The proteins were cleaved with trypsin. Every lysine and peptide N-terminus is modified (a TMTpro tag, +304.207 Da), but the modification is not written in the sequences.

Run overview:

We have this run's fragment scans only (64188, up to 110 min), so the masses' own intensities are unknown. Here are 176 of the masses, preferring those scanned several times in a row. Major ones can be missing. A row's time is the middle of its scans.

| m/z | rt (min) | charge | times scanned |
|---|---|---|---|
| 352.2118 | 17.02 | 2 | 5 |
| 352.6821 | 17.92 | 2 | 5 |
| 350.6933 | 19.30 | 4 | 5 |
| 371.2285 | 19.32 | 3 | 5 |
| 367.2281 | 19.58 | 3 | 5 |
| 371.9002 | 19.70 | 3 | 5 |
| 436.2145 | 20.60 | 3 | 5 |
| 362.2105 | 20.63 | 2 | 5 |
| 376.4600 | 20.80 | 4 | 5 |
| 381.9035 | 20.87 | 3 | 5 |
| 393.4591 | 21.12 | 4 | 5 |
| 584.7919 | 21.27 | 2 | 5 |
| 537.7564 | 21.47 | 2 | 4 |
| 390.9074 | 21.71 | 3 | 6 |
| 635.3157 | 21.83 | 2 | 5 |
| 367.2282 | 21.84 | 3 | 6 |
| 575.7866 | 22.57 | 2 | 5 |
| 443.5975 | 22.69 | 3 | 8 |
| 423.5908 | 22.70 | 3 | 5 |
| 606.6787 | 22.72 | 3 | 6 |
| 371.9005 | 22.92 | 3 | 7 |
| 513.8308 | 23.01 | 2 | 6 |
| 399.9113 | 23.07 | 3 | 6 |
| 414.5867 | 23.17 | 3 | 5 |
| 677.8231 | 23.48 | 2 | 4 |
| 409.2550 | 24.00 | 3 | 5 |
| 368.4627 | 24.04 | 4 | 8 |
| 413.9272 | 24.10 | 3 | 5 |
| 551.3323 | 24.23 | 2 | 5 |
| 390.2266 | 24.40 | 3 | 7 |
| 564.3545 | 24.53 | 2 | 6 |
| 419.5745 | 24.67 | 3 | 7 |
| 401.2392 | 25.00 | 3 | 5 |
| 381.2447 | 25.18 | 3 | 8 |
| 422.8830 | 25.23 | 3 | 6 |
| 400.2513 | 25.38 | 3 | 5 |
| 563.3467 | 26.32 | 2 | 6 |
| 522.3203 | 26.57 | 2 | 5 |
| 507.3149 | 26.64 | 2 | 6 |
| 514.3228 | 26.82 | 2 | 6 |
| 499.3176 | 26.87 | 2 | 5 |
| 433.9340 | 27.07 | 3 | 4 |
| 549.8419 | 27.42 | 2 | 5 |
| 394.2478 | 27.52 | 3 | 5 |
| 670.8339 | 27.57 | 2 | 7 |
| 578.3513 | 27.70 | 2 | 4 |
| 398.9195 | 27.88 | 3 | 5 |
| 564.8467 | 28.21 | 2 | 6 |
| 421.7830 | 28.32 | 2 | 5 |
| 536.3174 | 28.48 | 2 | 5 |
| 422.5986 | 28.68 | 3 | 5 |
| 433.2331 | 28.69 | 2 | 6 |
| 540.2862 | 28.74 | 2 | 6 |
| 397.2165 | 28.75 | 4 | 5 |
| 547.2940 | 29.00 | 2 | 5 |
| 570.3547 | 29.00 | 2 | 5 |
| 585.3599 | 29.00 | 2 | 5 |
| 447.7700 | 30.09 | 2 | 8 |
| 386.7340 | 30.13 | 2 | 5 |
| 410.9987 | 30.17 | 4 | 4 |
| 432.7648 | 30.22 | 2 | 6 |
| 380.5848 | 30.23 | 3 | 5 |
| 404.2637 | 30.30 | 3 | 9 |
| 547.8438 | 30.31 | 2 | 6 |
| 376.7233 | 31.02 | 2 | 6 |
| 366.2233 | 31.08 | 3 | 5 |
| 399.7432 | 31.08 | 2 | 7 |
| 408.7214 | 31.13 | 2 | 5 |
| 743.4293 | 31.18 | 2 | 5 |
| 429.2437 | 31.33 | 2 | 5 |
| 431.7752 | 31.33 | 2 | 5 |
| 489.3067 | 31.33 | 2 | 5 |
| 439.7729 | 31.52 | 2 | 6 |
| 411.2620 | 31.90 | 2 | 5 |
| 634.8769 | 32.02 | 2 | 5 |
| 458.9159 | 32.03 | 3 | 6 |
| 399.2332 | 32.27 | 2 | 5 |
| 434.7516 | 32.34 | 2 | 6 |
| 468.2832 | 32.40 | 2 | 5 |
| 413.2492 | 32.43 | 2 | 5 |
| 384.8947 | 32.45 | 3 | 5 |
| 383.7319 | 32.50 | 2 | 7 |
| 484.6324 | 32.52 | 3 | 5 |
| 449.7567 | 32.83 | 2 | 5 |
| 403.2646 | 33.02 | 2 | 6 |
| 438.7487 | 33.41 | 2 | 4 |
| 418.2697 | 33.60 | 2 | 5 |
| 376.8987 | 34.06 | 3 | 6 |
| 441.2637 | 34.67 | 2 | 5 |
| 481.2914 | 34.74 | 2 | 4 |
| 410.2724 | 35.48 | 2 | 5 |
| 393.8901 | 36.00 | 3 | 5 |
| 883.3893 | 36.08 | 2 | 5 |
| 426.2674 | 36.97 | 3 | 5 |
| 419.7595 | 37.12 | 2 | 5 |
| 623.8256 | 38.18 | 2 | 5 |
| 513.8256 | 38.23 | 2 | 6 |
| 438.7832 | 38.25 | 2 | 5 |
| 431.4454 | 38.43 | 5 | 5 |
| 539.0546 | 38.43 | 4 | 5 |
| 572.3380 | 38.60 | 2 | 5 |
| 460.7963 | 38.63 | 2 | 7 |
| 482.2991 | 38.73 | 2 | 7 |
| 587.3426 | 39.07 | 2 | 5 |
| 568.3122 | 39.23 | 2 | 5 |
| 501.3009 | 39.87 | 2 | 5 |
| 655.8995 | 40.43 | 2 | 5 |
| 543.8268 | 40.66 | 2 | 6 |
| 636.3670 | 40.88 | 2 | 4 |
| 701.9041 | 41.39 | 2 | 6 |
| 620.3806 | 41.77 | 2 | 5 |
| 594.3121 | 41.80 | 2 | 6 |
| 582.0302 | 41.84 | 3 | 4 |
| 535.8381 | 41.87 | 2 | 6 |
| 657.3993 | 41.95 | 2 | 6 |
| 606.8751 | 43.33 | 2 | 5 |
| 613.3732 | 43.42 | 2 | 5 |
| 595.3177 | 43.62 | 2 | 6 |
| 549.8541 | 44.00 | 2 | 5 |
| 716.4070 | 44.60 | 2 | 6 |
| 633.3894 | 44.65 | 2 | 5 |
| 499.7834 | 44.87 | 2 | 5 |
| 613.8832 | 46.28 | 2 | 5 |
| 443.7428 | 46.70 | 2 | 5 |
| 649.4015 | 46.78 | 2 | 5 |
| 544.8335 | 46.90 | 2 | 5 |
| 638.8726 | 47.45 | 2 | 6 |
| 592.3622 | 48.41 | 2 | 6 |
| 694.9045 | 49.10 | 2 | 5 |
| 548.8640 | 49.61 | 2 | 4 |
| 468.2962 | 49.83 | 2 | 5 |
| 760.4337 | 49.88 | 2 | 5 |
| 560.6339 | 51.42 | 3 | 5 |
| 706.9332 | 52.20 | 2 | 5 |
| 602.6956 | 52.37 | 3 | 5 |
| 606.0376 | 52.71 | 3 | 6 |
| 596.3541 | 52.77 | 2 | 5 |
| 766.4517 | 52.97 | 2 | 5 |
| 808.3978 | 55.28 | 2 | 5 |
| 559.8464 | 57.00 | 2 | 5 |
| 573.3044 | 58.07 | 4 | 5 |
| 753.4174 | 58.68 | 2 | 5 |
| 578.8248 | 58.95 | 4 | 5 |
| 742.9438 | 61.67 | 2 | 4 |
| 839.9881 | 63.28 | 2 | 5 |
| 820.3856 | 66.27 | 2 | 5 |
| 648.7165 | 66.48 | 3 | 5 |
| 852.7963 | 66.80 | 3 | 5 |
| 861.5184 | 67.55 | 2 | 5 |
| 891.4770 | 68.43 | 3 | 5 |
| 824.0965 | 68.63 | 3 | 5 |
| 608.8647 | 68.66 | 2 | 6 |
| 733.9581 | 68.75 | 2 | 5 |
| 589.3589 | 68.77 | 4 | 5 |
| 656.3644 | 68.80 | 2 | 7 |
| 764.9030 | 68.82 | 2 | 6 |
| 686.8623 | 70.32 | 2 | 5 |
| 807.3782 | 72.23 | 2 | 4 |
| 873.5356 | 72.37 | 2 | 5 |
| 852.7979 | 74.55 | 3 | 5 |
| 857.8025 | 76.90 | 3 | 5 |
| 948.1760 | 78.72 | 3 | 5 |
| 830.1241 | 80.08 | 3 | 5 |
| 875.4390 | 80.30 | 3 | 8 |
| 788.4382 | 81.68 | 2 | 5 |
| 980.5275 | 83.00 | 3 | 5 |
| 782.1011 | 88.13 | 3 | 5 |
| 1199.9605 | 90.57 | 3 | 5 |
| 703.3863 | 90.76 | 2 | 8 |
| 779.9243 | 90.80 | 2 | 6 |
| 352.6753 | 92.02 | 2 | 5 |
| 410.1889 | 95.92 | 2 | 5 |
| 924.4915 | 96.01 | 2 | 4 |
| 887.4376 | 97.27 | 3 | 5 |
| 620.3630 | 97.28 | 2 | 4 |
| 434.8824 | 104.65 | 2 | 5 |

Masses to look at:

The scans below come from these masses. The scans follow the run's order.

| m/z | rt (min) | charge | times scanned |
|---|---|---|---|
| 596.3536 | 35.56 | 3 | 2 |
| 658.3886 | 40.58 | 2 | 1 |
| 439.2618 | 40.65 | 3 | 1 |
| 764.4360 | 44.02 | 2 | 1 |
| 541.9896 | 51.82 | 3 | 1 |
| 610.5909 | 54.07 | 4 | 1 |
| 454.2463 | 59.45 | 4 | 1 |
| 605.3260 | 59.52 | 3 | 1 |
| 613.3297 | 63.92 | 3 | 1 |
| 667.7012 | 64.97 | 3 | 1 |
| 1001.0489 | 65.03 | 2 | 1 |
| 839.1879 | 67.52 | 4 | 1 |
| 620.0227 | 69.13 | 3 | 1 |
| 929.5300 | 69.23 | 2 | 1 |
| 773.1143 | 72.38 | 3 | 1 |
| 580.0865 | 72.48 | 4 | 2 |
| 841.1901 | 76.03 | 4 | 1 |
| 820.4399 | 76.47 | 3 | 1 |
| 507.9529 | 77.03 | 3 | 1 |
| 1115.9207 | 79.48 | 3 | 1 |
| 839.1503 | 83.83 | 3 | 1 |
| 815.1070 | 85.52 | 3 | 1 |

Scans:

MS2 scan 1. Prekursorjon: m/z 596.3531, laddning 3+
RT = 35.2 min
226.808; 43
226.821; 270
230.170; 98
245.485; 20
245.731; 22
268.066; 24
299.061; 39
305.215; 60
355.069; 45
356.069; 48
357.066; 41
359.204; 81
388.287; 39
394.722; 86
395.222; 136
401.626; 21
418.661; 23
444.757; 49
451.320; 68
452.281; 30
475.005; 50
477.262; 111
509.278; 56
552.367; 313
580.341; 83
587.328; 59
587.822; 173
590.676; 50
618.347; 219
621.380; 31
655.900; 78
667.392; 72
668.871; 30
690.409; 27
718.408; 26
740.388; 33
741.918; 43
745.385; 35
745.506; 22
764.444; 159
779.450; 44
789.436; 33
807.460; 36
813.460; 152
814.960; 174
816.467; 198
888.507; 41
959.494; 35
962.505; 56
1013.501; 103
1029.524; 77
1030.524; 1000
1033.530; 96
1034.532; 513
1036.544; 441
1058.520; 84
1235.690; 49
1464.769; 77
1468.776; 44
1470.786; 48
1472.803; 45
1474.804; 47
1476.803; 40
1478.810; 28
Proposed sequence: GDKNPN[Deamidated]TK
Reliability: firm
Other possibilities: none
Peak assignments: y2 at 552.37, b6 2+ at 618.35, y4 at 764.44, b2 at 477.26, y6 2+ at 655.90, y3 at 667.39, y1 at 451.32, tag ion at 305.22, precursor-NH3 3+ at 590.68, b6 at 1235.69, b7 2+ at 668.87

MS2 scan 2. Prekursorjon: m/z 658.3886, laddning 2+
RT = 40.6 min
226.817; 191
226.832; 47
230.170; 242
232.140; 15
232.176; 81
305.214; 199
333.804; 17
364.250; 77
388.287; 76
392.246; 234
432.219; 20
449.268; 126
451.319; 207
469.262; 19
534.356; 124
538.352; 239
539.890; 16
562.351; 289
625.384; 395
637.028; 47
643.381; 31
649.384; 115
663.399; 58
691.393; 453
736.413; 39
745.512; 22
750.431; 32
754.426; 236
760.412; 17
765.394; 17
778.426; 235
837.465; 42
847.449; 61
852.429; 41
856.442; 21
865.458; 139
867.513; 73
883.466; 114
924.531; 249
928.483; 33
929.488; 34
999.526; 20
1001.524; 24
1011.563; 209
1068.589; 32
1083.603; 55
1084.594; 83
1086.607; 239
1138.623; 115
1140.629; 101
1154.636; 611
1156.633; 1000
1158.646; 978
Proposed sequence: SGLESSK
Reliability: firm
Other possibilities: none
Peak assignments: b4 at 691.39, y3 at 625.38, b3 at 562.35, y6 at 924.53, y2 at 538.35, y4 at 754.43, b5 at 778.43, b1 at 392.25, y1 at 451.32, tag ion at 305.21, b6 at 865.46, b2 at 449.27, a3 at 534.36, precursor-H2O 2+ at 649.38, a1 at 364.25, y5 at 867.51, b6-H2O at 847.45, a4 at 663.40, a6 at 837.47, y4-H2O at 736.41, a5 at 750.43, b5-H2O at 760.41

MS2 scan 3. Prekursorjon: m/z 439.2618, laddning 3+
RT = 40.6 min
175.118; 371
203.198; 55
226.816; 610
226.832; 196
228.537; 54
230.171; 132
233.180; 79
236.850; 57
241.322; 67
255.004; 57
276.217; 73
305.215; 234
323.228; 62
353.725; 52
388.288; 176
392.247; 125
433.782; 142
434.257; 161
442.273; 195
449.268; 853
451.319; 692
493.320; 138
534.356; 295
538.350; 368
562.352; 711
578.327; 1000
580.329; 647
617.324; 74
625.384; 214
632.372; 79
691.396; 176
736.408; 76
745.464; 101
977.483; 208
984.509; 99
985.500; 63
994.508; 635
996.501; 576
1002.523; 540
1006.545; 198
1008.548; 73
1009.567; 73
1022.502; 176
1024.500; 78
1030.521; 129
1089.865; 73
Same neutral mass as scan 2, at another charge and at about the same time. Recurring here: scan 2's b1, b2, b3, b4, y1, y2 and y3.
Proposed sequence: SGLESSK
Reliability: firm
Other possibilities: none
Peak assignments: b2 at 449.27, b3 at 562.35, y1 at 451.32, y2 at 538.35, a3 at 534.36, tag ion at 305.22, y3 at 625.38, b4 at 691.40, y5 2+ at 434.26, b1 at 392.25

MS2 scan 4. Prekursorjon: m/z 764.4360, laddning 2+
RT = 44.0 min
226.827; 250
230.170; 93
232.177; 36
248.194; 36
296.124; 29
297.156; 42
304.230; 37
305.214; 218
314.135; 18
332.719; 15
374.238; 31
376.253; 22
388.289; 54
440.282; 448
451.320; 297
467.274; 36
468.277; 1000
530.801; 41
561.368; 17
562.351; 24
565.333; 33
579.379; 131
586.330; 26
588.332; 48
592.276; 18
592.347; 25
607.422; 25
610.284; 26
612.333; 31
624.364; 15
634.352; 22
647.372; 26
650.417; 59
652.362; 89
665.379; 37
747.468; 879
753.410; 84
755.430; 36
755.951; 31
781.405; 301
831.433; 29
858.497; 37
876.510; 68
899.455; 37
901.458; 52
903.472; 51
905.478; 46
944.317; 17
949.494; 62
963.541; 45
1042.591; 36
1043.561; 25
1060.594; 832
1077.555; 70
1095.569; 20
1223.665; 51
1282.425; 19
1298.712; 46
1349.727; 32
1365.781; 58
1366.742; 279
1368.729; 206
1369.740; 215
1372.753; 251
Proposed sequence: YPSEPAQK
Reliability: firm
Other possibilities: none
Peak assignments: b1 at 468.28, y4 at 747.47, y7 at 1060.59, a1 at 440.28, b4 at 781.41, y1 at 451.32, tag ion at 305.21, y2 at 579.38, b3 at 652.36, a4 at 753.41, b7 at 1077.56, y5 at 876.51, b6 at 949.49, y3 at 650.42, y6 at 963.54, int(PAQ) at 297.16, y7 2+ at 530.80, y5-H2O at 858.50, precursor-H2O 2+ at 755.43, y7-H2O at 1042.59, b2 at 565.33, y4 2+ at 374.24, int(PSE-H2O) at 296.12, int(PSEPAQ) at 610.28, y7-NH3 at 1043.56, y2-NH3 at 562.35, b3-H2O at 634.35, int(PSE) at 314.14, y2-H2O at 561.37, a3 at 624.36

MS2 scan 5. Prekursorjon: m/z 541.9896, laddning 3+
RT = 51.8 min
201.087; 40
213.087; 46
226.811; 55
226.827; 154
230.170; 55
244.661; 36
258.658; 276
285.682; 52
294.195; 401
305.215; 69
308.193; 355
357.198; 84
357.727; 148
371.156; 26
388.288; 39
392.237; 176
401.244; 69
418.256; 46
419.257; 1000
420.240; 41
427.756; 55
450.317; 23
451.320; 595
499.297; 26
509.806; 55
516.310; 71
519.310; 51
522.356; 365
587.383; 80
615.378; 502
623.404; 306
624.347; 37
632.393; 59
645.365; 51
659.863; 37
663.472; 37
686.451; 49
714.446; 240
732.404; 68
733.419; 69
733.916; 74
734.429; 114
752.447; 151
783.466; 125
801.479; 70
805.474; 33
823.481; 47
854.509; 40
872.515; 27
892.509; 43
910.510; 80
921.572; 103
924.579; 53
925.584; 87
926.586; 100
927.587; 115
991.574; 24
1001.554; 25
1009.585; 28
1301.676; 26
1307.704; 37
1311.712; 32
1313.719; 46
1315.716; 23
Proposed sequence: NPVVSAETAK
Reliability: firm
Other possibilities: none
Peak assignments: b1 at 419.26, y1 at 451.32, b3 at 615.38, y2 at 522.36, y3 at 623.40, b4 at 714.45, y4 at 752.45, b5-H2O at 783.47, a3 at 587.38, y6 at 910.51, b2 at 516.31, b5 at 801.48, tag ion at 305.22, a4 at 686.45, y5 at 823.48, y6-H2O at 892.51, b6-H2O at 854.51, int(AE) at 201.09, y5-H2O at 805.47, y7 at 1009.59, b6 at 872.52, b7 at 1001.55, y7-H2O at 991.57

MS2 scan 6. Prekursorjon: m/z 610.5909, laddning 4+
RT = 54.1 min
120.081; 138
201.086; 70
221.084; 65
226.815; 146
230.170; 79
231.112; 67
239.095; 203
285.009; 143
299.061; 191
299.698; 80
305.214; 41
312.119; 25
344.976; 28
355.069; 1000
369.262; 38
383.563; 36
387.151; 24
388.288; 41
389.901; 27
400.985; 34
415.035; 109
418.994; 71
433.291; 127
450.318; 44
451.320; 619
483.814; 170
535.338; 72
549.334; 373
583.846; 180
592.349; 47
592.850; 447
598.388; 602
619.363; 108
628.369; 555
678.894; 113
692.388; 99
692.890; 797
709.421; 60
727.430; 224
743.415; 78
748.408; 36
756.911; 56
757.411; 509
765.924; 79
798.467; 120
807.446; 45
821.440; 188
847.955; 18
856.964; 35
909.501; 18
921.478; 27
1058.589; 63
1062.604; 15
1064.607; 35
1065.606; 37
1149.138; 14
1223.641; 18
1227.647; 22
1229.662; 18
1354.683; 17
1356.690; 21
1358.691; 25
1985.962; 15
Proposed sequence: KQTMSAEEQAEFK
Reliability: firm
Other possibilities: none
Peak assignments: b7 2+ at 692.89, y1 at 451.32, y2 at 598.39, b6 2+ at 628.37, b8 2+ at 757.41, b5 2+ at 592.85, b4 2+ at 549.33, y3 at 727.43, b9 2+ at 821.44, b5-H2O 2+ at 583.85, b3 2+ at 483.81, immonium F at 120.08, b2 2+ at 433.29, y4 at 798.47, b6-H2O 2+ at 619.36, y2 2+ at 299.70, int(AE) at 201.09, y3-H2O at 709.42, tag ion at 305.21, b1 2+ at 369.26, b8-H2O 2+ at 748.41, b10 2+ at 856.96, b11 2+ at 921.48, int(EEQ) at 387.15, y5-NH3 at 909.50, b10-H2O 2+ at 847.96

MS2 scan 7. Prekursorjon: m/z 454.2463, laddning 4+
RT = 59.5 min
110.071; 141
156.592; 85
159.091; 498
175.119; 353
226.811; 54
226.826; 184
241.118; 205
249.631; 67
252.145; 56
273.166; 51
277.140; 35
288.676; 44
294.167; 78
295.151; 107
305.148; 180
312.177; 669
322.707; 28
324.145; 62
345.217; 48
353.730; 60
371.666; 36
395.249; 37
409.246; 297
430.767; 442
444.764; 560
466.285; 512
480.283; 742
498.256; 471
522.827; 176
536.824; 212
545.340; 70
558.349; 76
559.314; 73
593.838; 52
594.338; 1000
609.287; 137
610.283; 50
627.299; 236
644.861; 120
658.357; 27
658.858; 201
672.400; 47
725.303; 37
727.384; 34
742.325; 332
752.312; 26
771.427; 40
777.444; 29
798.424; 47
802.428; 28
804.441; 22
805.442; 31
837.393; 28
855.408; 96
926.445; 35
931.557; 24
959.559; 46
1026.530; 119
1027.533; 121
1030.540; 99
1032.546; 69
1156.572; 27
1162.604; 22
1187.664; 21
Proposed sequence: DRIQAALDEWHR
Reliability: firm
Other possibilities: none
Peak assignments: b8 2+ at 594.34, b6 2+ at 480.28, y2 at 312.18, b5 2+ at 444.76, immonium W at 159.09, y3 at 498.26, y1 at 175.12, y5 at 742.33, b4 2+ at 409.25, y4 at 627.30, b7 2+ at 536.82, y3-NH3 2+ at 241.12, b9 2+ at 658.86, y4-H2O 2+ at 305.15, immonium H at 110.07, y4-H2O at 609.29, y2-NH3 at 295.15, y6 at 855.41, y2 2+ at 156.59, y2-H2O at 294.17, b2-NH3 at 559.31, y3 2+ at 249.63, int(WH) at 324.15, b3 2+ at 345.22, b3-NH3 at 672.40, b6 at 959.56, b2 2+ at 288.68, y5-NH3 at 725.30, y5 2+ at 371.67, y7 at 926.45, y6-H2O at 837.39, a6 at 931.56, b8 at 1187.66

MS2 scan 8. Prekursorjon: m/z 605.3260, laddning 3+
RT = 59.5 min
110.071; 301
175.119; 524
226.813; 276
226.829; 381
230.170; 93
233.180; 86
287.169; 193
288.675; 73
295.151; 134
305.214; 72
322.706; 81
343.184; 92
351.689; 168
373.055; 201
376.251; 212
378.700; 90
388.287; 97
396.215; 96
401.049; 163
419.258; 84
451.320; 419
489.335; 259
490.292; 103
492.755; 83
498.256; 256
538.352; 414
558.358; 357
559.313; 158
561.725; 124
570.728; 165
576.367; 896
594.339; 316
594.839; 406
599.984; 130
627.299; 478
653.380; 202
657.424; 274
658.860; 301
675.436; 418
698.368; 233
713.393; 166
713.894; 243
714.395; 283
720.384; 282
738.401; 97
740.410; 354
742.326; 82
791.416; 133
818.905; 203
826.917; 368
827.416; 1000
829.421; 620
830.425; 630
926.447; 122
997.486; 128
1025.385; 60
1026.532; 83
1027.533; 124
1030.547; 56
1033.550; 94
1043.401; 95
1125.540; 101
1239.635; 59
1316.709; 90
The same neutral mass as scan 7, in a different charge state and at about the same time. Recurring here: that scan's b2 2+, b8 2+, b9 2+, y1, y3, y4, y5 and y7.
Proposed sequence: DRIQAALDEWHR
Reliability: firm
Other possibilities: none
Peak assignments: y1 at 175.12, y4 at 627.30, b8 2+ isotope at 594.84, b8 2+ at 594.34, immonium H at 110.07, b9 2+ at 658.86, y3 at 498.26, b2-NH3 at 559.31, y2-NH3 at 295.15, y8 at 997.49, y7 at 926.45, y9 at 1125.54, b9 at 1316.71, y5 at 742.33, b2 2+ at 288.68, tag ion at 305.21

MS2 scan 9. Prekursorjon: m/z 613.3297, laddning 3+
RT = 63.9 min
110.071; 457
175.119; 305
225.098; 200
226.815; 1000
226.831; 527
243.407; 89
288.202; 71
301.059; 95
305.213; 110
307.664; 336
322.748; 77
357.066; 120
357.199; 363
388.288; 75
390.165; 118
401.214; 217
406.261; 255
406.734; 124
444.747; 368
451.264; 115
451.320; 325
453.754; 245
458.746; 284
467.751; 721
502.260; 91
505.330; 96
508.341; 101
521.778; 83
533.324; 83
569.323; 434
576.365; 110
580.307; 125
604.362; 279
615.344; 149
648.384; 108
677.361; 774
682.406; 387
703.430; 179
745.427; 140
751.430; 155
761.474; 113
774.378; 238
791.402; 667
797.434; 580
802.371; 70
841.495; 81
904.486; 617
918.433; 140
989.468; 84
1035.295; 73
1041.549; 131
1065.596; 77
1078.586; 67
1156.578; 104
Proposed sequence: TYLN[Deamidated]HLNPEYLR
Reliability: firm
Other possibilities: none
Peak assignments: y5 at 677.36, b5 2+ at 467.75, y6 at 791.40, y7 at 904.49, b4 at 797.43, immonium H at 110.07, b2 at 569.32, b3 at 682.41, y1 at 175.12, b5-H2O 2+ at 458.75, b1 at 406.26, y6-NH3 at 774.38, y8 at 1041.55, y4 at 580.31, int(PEY) at 390.17, y3 at 451.26, tag ion at 305.21, y9 at 1156.58, y2 at 288.20

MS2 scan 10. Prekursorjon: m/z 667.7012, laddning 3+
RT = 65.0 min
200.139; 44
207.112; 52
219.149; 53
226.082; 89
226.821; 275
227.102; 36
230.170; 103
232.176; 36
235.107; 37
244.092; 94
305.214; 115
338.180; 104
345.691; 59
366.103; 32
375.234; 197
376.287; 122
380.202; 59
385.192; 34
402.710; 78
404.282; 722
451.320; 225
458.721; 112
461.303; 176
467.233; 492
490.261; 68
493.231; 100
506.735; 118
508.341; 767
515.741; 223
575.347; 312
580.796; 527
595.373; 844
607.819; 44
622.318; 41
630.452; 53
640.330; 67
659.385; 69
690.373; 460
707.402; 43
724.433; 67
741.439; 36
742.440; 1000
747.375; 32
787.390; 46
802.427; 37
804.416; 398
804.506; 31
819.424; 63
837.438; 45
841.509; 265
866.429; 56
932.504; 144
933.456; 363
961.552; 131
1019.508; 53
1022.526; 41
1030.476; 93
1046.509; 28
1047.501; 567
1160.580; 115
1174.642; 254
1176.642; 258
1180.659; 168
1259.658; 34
Proposed sequence: VGNDNENLVFSGK
Reliability: firm
Other possibilities: none
Peak assignments: y4 at 742.44, y3 at 595.37, y2 at 508.34, b1 at 404.28, b7 at 1047.50, b4 at 690.37, b5 at 804.42, b6 at 933.46, b3 at 575.35, y5 at 841.51, y1 at 451.32, b2 at 461.30, y8-NH3 at 1180.66, a1 at 376.29, tag ion at 305.21, b8 at 1160.58, int(NE) at 244.09, b7-NH3 at 1030.48, int(NE-H2O) at 226.08, y4-H2O at 724.43, a7 at 1019.51, int(FS-CO) at 207.11, b5-NH3 at 787.39, int(FS) at 235.11, b9 at 1259.66
Further peaks fit a co-eluting peptide: VILSEDLSR (2+), giving y3 at 375.23, y4 at 490.26, b3 at 630.45, y7 at 819.42, y8 at 932.50, b6 at 961.55

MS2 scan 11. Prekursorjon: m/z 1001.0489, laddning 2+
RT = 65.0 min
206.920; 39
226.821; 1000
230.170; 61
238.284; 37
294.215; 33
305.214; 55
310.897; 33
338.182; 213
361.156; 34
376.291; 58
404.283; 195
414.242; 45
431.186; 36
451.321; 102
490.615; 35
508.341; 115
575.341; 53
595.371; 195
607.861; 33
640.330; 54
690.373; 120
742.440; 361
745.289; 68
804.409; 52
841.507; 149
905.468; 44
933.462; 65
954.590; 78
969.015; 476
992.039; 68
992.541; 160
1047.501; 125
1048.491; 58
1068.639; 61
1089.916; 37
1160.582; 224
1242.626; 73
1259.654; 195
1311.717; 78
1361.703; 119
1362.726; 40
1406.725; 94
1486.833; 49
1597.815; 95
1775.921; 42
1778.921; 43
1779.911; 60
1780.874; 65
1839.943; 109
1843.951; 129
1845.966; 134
Same neutral mass as scan 10, at another charge and at about the same time. Recurring here: that scan's b7, b8, b9, y1, y2, y3, y4 and y5.
Proposed sequence: VGNDNENLVFSGK
Reliability: firm
Other possibilities: none
Peak assignments: y4 at 742.44, b8 at 1160.58, b9 at 1259.65, y3 at 595.37, b1 at 404.28, precursor-NH3 2+ at 992.54, y5 at 841.51, b7 at 1047.50, b4 at 690.37, y2 at 508.34, y1 at 451.32, y12 at 1597.82, b10 at 1406.73, y6 at 954.59, y9 at 1311.72, b9-NH3 at 1242.63, precursor-H2O 2+ at 992.04, b6 at 933.46, y7 at 1068.64, a1 at 376.29, tag ion at 305.21, b3 at 575.34, b5 at 804.41, a6 at 905.47

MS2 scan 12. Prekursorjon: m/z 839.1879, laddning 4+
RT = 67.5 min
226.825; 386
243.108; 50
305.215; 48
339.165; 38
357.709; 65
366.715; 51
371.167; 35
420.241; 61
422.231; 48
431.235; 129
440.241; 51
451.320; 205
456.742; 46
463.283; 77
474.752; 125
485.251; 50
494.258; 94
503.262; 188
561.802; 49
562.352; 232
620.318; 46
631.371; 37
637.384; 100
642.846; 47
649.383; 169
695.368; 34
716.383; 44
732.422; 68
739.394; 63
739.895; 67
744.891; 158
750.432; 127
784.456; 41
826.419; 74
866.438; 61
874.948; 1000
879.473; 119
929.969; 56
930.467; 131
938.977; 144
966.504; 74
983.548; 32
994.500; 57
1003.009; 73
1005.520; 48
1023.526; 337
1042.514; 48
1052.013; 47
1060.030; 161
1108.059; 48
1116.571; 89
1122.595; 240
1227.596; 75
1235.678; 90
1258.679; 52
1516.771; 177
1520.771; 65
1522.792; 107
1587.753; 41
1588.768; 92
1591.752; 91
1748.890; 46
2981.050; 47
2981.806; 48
Proposed sequence: GTVSTESGVLNQQPYGFNTRFEGEK
Reliability: firm
Other possibilities: none
Peak assignments: y12 2+ at 874.95, b8 at 1023.53, b9 at 1122.60, b3 at 562.35, y1 at 451.32, b4 at 649.38, y15 2+ at 1060.03, y10 2+ at 744.89, y13 2+ at 938.98, y13-NH3 2+ at 930.47, b5 at 750.43, b6 at 879.47, y3 at 637.38, b10 at 1235.68, y16 2+ at 1116.57, b2 at 463.28, b7 at 966.50, y11 2+ at 826.42, y14 2+ at 1003.01, b5-H2O at 732.42, y12-NH3 2+ at 866.44, y14-NH3 2+ at 994.50, y13-H2O 2+ at 929.97, int(NQ) at 243.11, b8-H2O at 1005.52, tag ion at 305.22, y16-NH3 2+ at 1108.06, y8 2+ at 642.85, y12 at 1748.89, y9 2+ at 716.38, b4-H2O at 631.37, int(NQQ) at 371.17
Further peaks fit a co-eluting peptide: DAGFQAFADK (2+), giving b4 at 695.37, y4 at 784.46, y6 at 983.55, b9 at 1227.60, y9 at 1258.68

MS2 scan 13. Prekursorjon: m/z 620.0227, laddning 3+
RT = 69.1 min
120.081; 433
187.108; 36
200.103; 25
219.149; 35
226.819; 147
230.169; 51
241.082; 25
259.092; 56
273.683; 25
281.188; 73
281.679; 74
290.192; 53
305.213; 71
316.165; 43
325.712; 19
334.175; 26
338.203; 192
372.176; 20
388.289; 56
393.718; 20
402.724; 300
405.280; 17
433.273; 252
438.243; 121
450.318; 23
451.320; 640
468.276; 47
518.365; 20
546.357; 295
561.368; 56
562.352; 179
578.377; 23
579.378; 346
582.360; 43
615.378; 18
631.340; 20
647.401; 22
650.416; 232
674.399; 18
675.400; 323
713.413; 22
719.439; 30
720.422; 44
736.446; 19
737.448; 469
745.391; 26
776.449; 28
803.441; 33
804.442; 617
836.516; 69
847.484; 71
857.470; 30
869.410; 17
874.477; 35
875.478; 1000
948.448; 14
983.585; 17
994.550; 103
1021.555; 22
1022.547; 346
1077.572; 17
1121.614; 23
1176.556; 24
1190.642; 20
Proposed sequence: QLEEAFVSAQK
Reliability: firm
Other possibilities: none
Peak assignments: b5 at 875.48, y1 at 451.32, b4 at 804.44, y4 at 737.45, immonium F at 120.08, b6 at 1022.55, y2 at 579.38, b3 at 675.40, b2 at 546.36, b1 at 433.27, y3 at 650.42, y2-NH3 at 562.35, y9 3+ at 438.24, a6 at 994.55, y2-NH3 2+ at 281.68, a5 at 847.48, tag ion at 305.21, y5 at 836.52, y2-H2O at 561.37, int(EE) at 259.09, y2 2+ at 290.19, y4-NH3 at 720.42, int(FVS-H2O) at 316.17, int(VS) at 187.11, b5-H2O at 857.47, y4-H2O at 719.44, a4 at 776.45, int(FVS) at 334.18, int(AQ) at 200.10, int(EE-H2O) at 241.08, b7 at 1121.61, a3 at 647.40, b8-H2O at 1190.64, a2 at 518.37, int(LEE) at 372.18, y3 2+ at 325.71, a1 at 405.28, y6 at 983.59

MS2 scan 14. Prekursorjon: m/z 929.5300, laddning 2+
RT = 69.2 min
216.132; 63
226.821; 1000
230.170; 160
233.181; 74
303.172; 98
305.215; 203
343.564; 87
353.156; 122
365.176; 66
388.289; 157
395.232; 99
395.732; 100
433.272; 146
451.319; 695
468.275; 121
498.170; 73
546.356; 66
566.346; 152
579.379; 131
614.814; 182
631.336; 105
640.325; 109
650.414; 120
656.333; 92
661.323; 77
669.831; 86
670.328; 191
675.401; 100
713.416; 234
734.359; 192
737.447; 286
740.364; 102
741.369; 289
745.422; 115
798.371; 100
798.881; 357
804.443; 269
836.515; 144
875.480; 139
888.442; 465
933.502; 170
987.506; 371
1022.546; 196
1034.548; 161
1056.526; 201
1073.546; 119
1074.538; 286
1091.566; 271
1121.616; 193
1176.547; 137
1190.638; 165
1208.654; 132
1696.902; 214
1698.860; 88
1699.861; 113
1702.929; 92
Same neutral mass as scan 13, in a different charge state and at about the same time. Shared peaks include that scan's b5, b6, b7, y1, y2, y3, y4 and y5.
Proposed sequence: QLEEAFVSAQK
Reliability: firm
Other possibilities: none
Peak assignments: y1 at 451.32, y4 at 737.45, b4 at 804.44, tag ion at 305.22, b6 at 1022.55, b7 at 1121.62, b8-H2O at 1190.64, b1 at 433.27, y5 at 836.52, b5 at 875.48, b8 at 1208.65, y2 at 579.38, y3 at 650.41, b3 at 675.40, b2 at 546.36
Further peaks fit a co-eluting peptide: DGYTFVSHQQEVGTGYFDK (3+), giving y2 at 566.35, b3 at 640.33, y3 at 713.42, b4 at 741.37, b5 at 888.44, y5 at 933.50, b6 at 987.51, y6 at 1034.55, b7 at 1074.54, y7 at 1091.57

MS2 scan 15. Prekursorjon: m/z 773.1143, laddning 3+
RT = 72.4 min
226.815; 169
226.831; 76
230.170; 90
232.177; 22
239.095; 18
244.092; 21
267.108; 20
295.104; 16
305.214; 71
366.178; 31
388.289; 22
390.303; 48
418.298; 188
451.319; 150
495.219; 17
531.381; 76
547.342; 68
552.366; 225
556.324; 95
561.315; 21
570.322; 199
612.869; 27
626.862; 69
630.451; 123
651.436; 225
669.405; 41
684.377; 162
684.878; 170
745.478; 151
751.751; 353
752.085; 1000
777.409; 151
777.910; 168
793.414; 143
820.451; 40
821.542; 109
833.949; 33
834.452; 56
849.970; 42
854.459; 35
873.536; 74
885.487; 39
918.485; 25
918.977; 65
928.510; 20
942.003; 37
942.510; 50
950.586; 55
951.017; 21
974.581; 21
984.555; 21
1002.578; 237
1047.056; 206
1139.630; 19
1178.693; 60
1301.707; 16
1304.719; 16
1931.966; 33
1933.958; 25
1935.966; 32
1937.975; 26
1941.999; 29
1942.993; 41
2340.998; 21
Proposed sequence: ILVDQEHLDEGIVTK
Reliability: firm
Other possibilities: none
Peak assignments: b6 at 1002.58, y2 at 552.37, y3 at 651.44, b7 2+ at 570.32, b1 at 418.30, b9 2+ isotope at 684.88, b11 2+ isotope at 777.91, b9 2+ at 684.38, b4 at 745.48, b11 2+ at 777.41, y1 at 451.32, b3 at 630.45, y5 at 821.54, b2 at 531.38, b5 at 873.54, tag ion at 305.21, b8 2+ at 626.86, y8 at 1178.69, b12 2+ isotope at 834.45, y6 at 950.59, y14-NH3 2+ isotope at 942.51, a1 at 390.30, y14-NH3 2+ at 942.00, b12 2+ at 833.95, int(HLD) at 366.18, b7-H2O 2+ at 561.32, int(DQ) at 244.09, a6 at 974.58, int(EH) at 267.11, b7 at 1139.63, int(EHLD) at 495.22

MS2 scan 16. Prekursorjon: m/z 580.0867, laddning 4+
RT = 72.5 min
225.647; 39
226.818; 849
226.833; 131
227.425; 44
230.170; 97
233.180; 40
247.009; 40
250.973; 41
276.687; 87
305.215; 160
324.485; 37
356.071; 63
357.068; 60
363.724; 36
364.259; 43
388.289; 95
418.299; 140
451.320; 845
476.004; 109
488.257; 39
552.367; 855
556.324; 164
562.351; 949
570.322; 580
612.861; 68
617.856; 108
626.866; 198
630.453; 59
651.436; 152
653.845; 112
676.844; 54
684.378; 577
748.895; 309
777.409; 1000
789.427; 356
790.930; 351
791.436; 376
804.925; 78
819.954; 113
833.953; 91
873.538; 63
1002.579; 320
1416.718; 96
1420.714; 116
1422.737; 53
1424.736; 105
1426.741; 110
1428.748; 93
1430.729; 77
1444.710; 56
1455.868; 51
Same neutral mass as scan 15, in a different charge state and at about the same time. Shared peaks include that scan's b7 2+, b8 2+, b9 2+, b11 2+, b12 2+, y1, y2 and y3.
Proposed sequence: ILVDQEHLDEGIVTK
Reliability: firm
Other possibilities: none
Peak assignments: b11 2+ at 777.41, y2 at 552.37, y1 at 451.32, b7 2+ at 570.32, b9 2+ at 684.38, b6 at 1002.58, b10 2+ at 748.90, b8 2+ at 626.87, tag ion at 305.22, y3 at 651.44, b1 at 418.30, b8-H2O 2+ at 617.86, b12 2+ at 833.95, y2 2+ at 276.69, b5 at 873.54, b3 at 630.45

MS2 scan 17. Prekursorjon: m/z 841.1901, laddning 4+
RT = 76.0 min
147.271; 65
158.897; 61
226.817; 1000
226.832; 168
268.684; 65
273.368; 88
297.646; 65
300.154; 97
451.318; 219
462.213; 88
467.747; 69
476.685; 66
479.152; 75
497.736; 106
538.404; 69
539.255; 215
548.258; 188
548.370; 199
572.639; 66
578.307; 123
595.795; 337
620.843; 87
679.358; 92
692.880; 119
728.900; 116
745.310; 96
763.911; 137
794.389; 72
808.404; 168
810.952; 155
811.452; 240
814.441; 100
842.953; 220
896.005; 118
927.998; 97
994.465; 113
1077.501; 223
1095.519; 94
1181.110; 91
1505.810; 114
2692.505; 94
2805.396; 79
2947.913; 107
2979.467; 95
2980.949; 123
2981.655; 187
Proposed sequence: SGETEDATIADLAVGTAAGQIKTGSM[Oxidation]SR
Reliability: good
Other possibilities: none
Peak assignments: y14-CH4SO 2+ isotope at 811.45, b8-H2O at 1077.50, y14 2+ at 842.95, b5 at 808.40, y14-CH4SO 2+ at 810.95, y12 2+ at 763.91, b3 at 578.31, y10 2+ at 692.88, y16-CH4SO 2+ at 896.01, b7 at 994.47, y13 2+ at 814.44, int(IAD) at 300.15, y16 2+ at 928.00, b8 at 1095.52, b4 at 679.36

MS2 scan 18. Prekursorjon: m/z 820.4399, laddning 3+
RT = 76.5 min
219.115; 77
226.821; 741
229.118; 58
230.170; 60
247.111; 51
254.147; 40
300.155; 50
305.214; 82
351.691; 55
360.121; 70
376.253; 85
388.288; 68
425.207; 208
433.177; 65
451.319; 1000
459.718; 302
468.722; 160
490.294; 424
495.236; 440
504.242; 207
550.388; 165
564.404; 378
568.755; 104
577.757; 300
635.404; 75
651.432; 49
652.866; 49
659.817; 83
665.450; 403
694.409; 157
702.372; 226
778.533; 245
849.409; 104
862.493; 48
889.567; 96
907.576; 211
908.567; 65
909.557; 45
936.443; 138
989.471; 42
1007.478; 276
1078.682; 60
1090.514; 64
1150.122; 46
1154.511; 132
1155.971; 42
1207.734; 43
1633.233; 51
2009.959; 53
Proposed sequence: ANPDM[Oxidation]SAM[Oxidation]VEGIELTLK
Reliability: firm
Other possibilities: none
Peak assignments: y1 at 451.32, b2 at 490.29, y3 at 665.45, y2 at 564.40, b7 at 1007.48, y4 at 778.53, b4 at 702.37, y5 at 907.58, b6 at 936.44, b8 at 1154.51, b5 at 849.41, y5-H2O at 889.57, b1 at 376.25, tag ion at 305.21, int(M[Oxidation]V-CO) at 219.12, int(PDM[Oxidation]) at 360.12, int(M[Oxidation]VEG) at 433.18, b8-CH4SO at 1090.51, int(VE) at 229.12, int(M[Oxidation]V) at 247.11, int(EGI) at 300.16, b7-H2O at 989.47

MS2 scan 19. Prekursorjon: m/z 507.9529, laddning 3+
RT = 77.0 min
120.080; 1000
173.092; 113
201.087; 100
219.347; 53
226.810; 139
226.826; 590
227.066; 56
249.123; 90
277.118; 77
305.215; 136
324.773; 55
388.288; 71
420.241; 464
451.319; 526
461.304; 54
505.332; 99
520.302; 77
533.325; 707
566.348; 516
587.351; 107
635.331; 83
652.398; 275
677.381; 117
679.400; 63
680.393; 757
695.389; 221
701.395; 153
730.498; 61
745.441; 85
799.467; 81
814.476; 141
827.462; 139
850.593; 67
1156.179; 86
Proposed sequence: DLFFEDK
Reliability: firm
Other possibilities: none
Peak assignments: immonium F at 120.08, b3 at 680.39, b2 at 533.33, y1 at 451.32, y2 at 566.35, b1 at 420.24, a3 at 652.40, y3 at 695.39, b4 at 827.46, tag ion at 305.22, y3-H2O at 677.38, a2 at 505.33, int(FE-CO) at 249.12, a4 at 799.47, int(FE) at 277.12

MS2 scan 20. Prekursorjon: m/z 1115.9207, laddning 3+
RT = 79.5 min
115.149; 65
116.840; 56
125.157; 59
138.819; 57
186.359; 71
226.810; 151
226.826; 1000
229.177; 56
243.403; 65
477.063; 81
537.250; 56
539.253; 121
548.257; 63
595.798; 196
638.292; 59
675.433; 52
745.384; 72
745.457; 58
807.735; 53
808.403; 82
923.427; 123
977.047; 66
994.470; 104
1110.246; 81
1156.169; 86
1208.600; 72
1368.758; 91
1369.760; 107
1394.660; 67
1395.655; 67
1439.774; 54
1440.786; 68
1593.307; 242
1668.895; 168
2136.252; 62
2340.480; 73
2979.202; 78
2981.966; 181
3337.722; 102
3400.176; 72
Proposed sequence: SGETEDATIADLAVGTAAGQIKTGSMSR
Reliability: good
Other possibilities: none
Peak assignments: y14 at 1668.90, b6 at 923.43, y10 isotope at 1369.76, b7 at 994.47, y10 at 1368.76, b5 at 808.40, precursor-NH3 3+ at 1110.25, b9 at 1208.60, y11 isotope at 1440.79, b11 isotope at 1395.66, b11 at 1394.66, y6 at 638.29, y5 at 537.25, y11 at 1439.77

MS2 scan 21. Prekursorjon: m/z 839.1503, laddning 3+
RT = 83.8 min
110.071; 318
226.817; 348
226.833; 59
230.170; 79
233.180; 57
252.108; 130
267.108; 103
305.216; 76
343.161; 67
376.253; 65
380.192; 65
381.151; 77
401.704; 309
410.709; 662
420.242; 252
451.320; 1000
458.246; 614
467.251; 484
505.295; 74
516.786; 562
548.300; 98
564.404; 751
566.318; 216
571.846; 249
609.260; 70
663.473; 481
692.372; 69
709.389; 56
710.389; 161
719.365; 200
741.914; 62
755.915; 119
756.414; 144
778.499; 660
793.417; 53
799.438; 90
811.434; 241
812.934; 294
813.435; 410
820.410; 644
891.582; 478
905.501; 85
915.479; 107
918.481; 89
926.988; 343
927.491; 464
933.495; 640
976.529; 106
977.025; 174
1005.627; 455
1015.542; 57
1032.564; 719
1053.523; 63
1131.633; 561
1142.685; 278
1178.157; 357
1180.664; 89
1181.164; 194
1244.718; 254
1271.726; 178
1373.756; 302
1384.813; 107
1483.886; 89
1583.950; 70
Proposed sequence: DQGNTIVVIEHNLDVIK
Reliability: firm
Other possibilities: none
Peak assignments: y1 at 451.32, y2 at 564.40, b7 at 1032.56, y4 at 778.50, b5 at 820.41, b6 at 933.50, b8 at 1131.63, y3 at 663.47, y5 at 891.58, b14 2+ isotope at 927.49, y6 at 1005.63, b12 2+ isotope at 813.44, b14 2+ at 926.99, immonium H at 110.07, b10 at 1373.76, b12 2+ at 812.93, y7 at 1142.69, b9 at 1244.72, b1 at 420.24, y7 2+ at 571.85, b4 at 719.37, y8 at 1271.73, b15 2+ isotope at 977.03, b11 2+ isotope at 756.41, int(HN) at 252.11, b11 2+ at 755.92, y9 at 1384.81, b6-H2O at 915.48, b15 2+ at 976.53, int(EH) at 267.11, b2 at 548.30, y10 at 1483.89, b14-NH3 2+ at 918.48, a6 at 905.50, int(EHN) at 381.15, tag ion at 305.22, int(NLD) at 343.16, int(IEH) at 380.19, b7-NH3 at 1015.54

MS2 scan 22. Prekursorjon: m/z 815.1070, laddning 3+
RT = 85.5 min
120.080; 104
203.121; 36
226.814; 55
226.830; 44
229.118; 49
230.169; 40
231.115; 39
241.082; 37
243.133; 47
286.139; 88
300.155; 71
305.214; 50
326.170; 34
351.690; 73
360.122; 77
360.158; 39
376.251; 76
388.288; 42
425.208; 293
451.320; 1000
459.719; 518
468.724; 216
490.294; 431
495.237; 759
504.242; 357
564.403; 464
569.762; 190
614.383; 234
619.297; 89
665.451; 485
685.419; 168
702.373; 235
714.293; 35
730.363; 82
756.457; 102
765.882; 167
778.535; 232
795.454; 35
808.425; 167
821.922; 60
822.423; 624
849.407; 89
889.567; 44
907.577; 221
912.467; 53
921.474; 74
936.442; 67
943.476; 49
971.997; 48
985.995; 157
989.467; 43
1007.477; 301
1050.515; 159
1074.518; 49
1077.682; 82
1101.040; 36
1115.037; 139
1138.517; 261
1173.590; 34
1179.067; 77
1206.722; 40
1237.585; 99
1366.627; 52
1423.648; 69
Against scan 18, this peptide measures about 16.00 Da lighter. Shared peaks include scan 18's b5, b6, b7, y1, y2, y3, y4 and y5. Shifted by that mass: that scan's b8 to 1138.52.
Proposed sequence: ANPDM[Oxidation]SAMVEGIELTLK
Reliability: firm
Other possibilities: none
Peak assignments: y1 at 451.32, y3 at 665.45, y2 at 564.40, b2 at 490.29, b7 at 1007.48, b8 at 1138.52, b4 at 702.37, y4 at 778.54, y5 at 907.58, b9 at 1237.59, b5 at 849.41, int(VEG) at 286.14, y7 at 1077.68, int(PDM[Oxidation]) at 360.12, b1 at 376.25, int(EGI) at 300.16, b11 at 1423.65, b6 at 936.44, b10 at 1366.63, tag ion at 305.21, b7-CH4SO at 943.48, b8-CH4SO at 1074.52, int(VE) at 229.12, int(IE) at 243.13, y5-H2O at 889.57, b7-H2O at 989.47, y8 at 1206.72, int(MVE) at 360.16, int(MV) at 231.12, int(MV-CO) at 203.12, b9-CH4SO at 1173.59

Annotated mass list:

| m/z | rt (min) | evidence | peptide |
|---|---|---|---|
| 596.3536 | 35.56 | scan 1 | GDKNPN[Deamidated]TK |
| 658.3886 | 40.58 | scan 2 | SGLESSK |
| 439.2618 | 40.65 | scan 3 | SGLESSK |
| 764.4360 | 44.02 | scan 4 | YPSEPAQK |
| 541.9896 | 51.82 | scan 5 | NPVVSAETAK |
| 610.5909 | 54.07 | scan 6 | KQTMSAEEQAEFK |
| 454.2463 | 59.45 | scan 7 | DRIQAALDEWHR |
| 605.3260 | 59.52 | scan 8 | DRIQAALDEWHR |
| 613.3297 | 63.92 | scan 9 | TYLN[Deamidated]HLNPEYLR |
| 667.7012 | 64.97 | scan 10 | VGNDNENLVFSGK |
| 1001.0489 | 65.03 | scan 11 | VGNDNENLVFSGK |
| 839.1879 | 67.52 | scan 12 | GTVSTESGVLNQQPYGFNTRFEGEK |
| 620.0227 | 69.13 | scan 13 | QLEEAFVSAQK |
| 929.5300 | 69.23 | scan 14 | QLEEAFVSAQK |
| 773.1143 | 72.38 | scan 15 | ILVDQEHLDEGIVTK |
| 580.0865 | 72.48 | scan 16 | ILVDQEHLDEGIVTK |
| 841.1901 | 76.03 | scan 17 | SGETEDATIADLAVGTAAGQIKTGSM[Oxidation]SR |
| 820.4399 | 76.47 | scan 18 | ANPDM[Oxidation]SAM[Oxidation]VEGIELTLK |
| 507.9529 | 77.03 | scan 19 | DLFFEDK |
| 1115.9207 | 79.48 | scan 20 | SGETEDATIADLAVGTAAGQIKTGSMSR |
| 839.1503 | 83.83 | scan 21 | DQGNTIVVIEHNLDVIK |
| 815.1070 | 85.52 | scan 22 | ANPDM[Oxidation]SAMVEGIELTLK |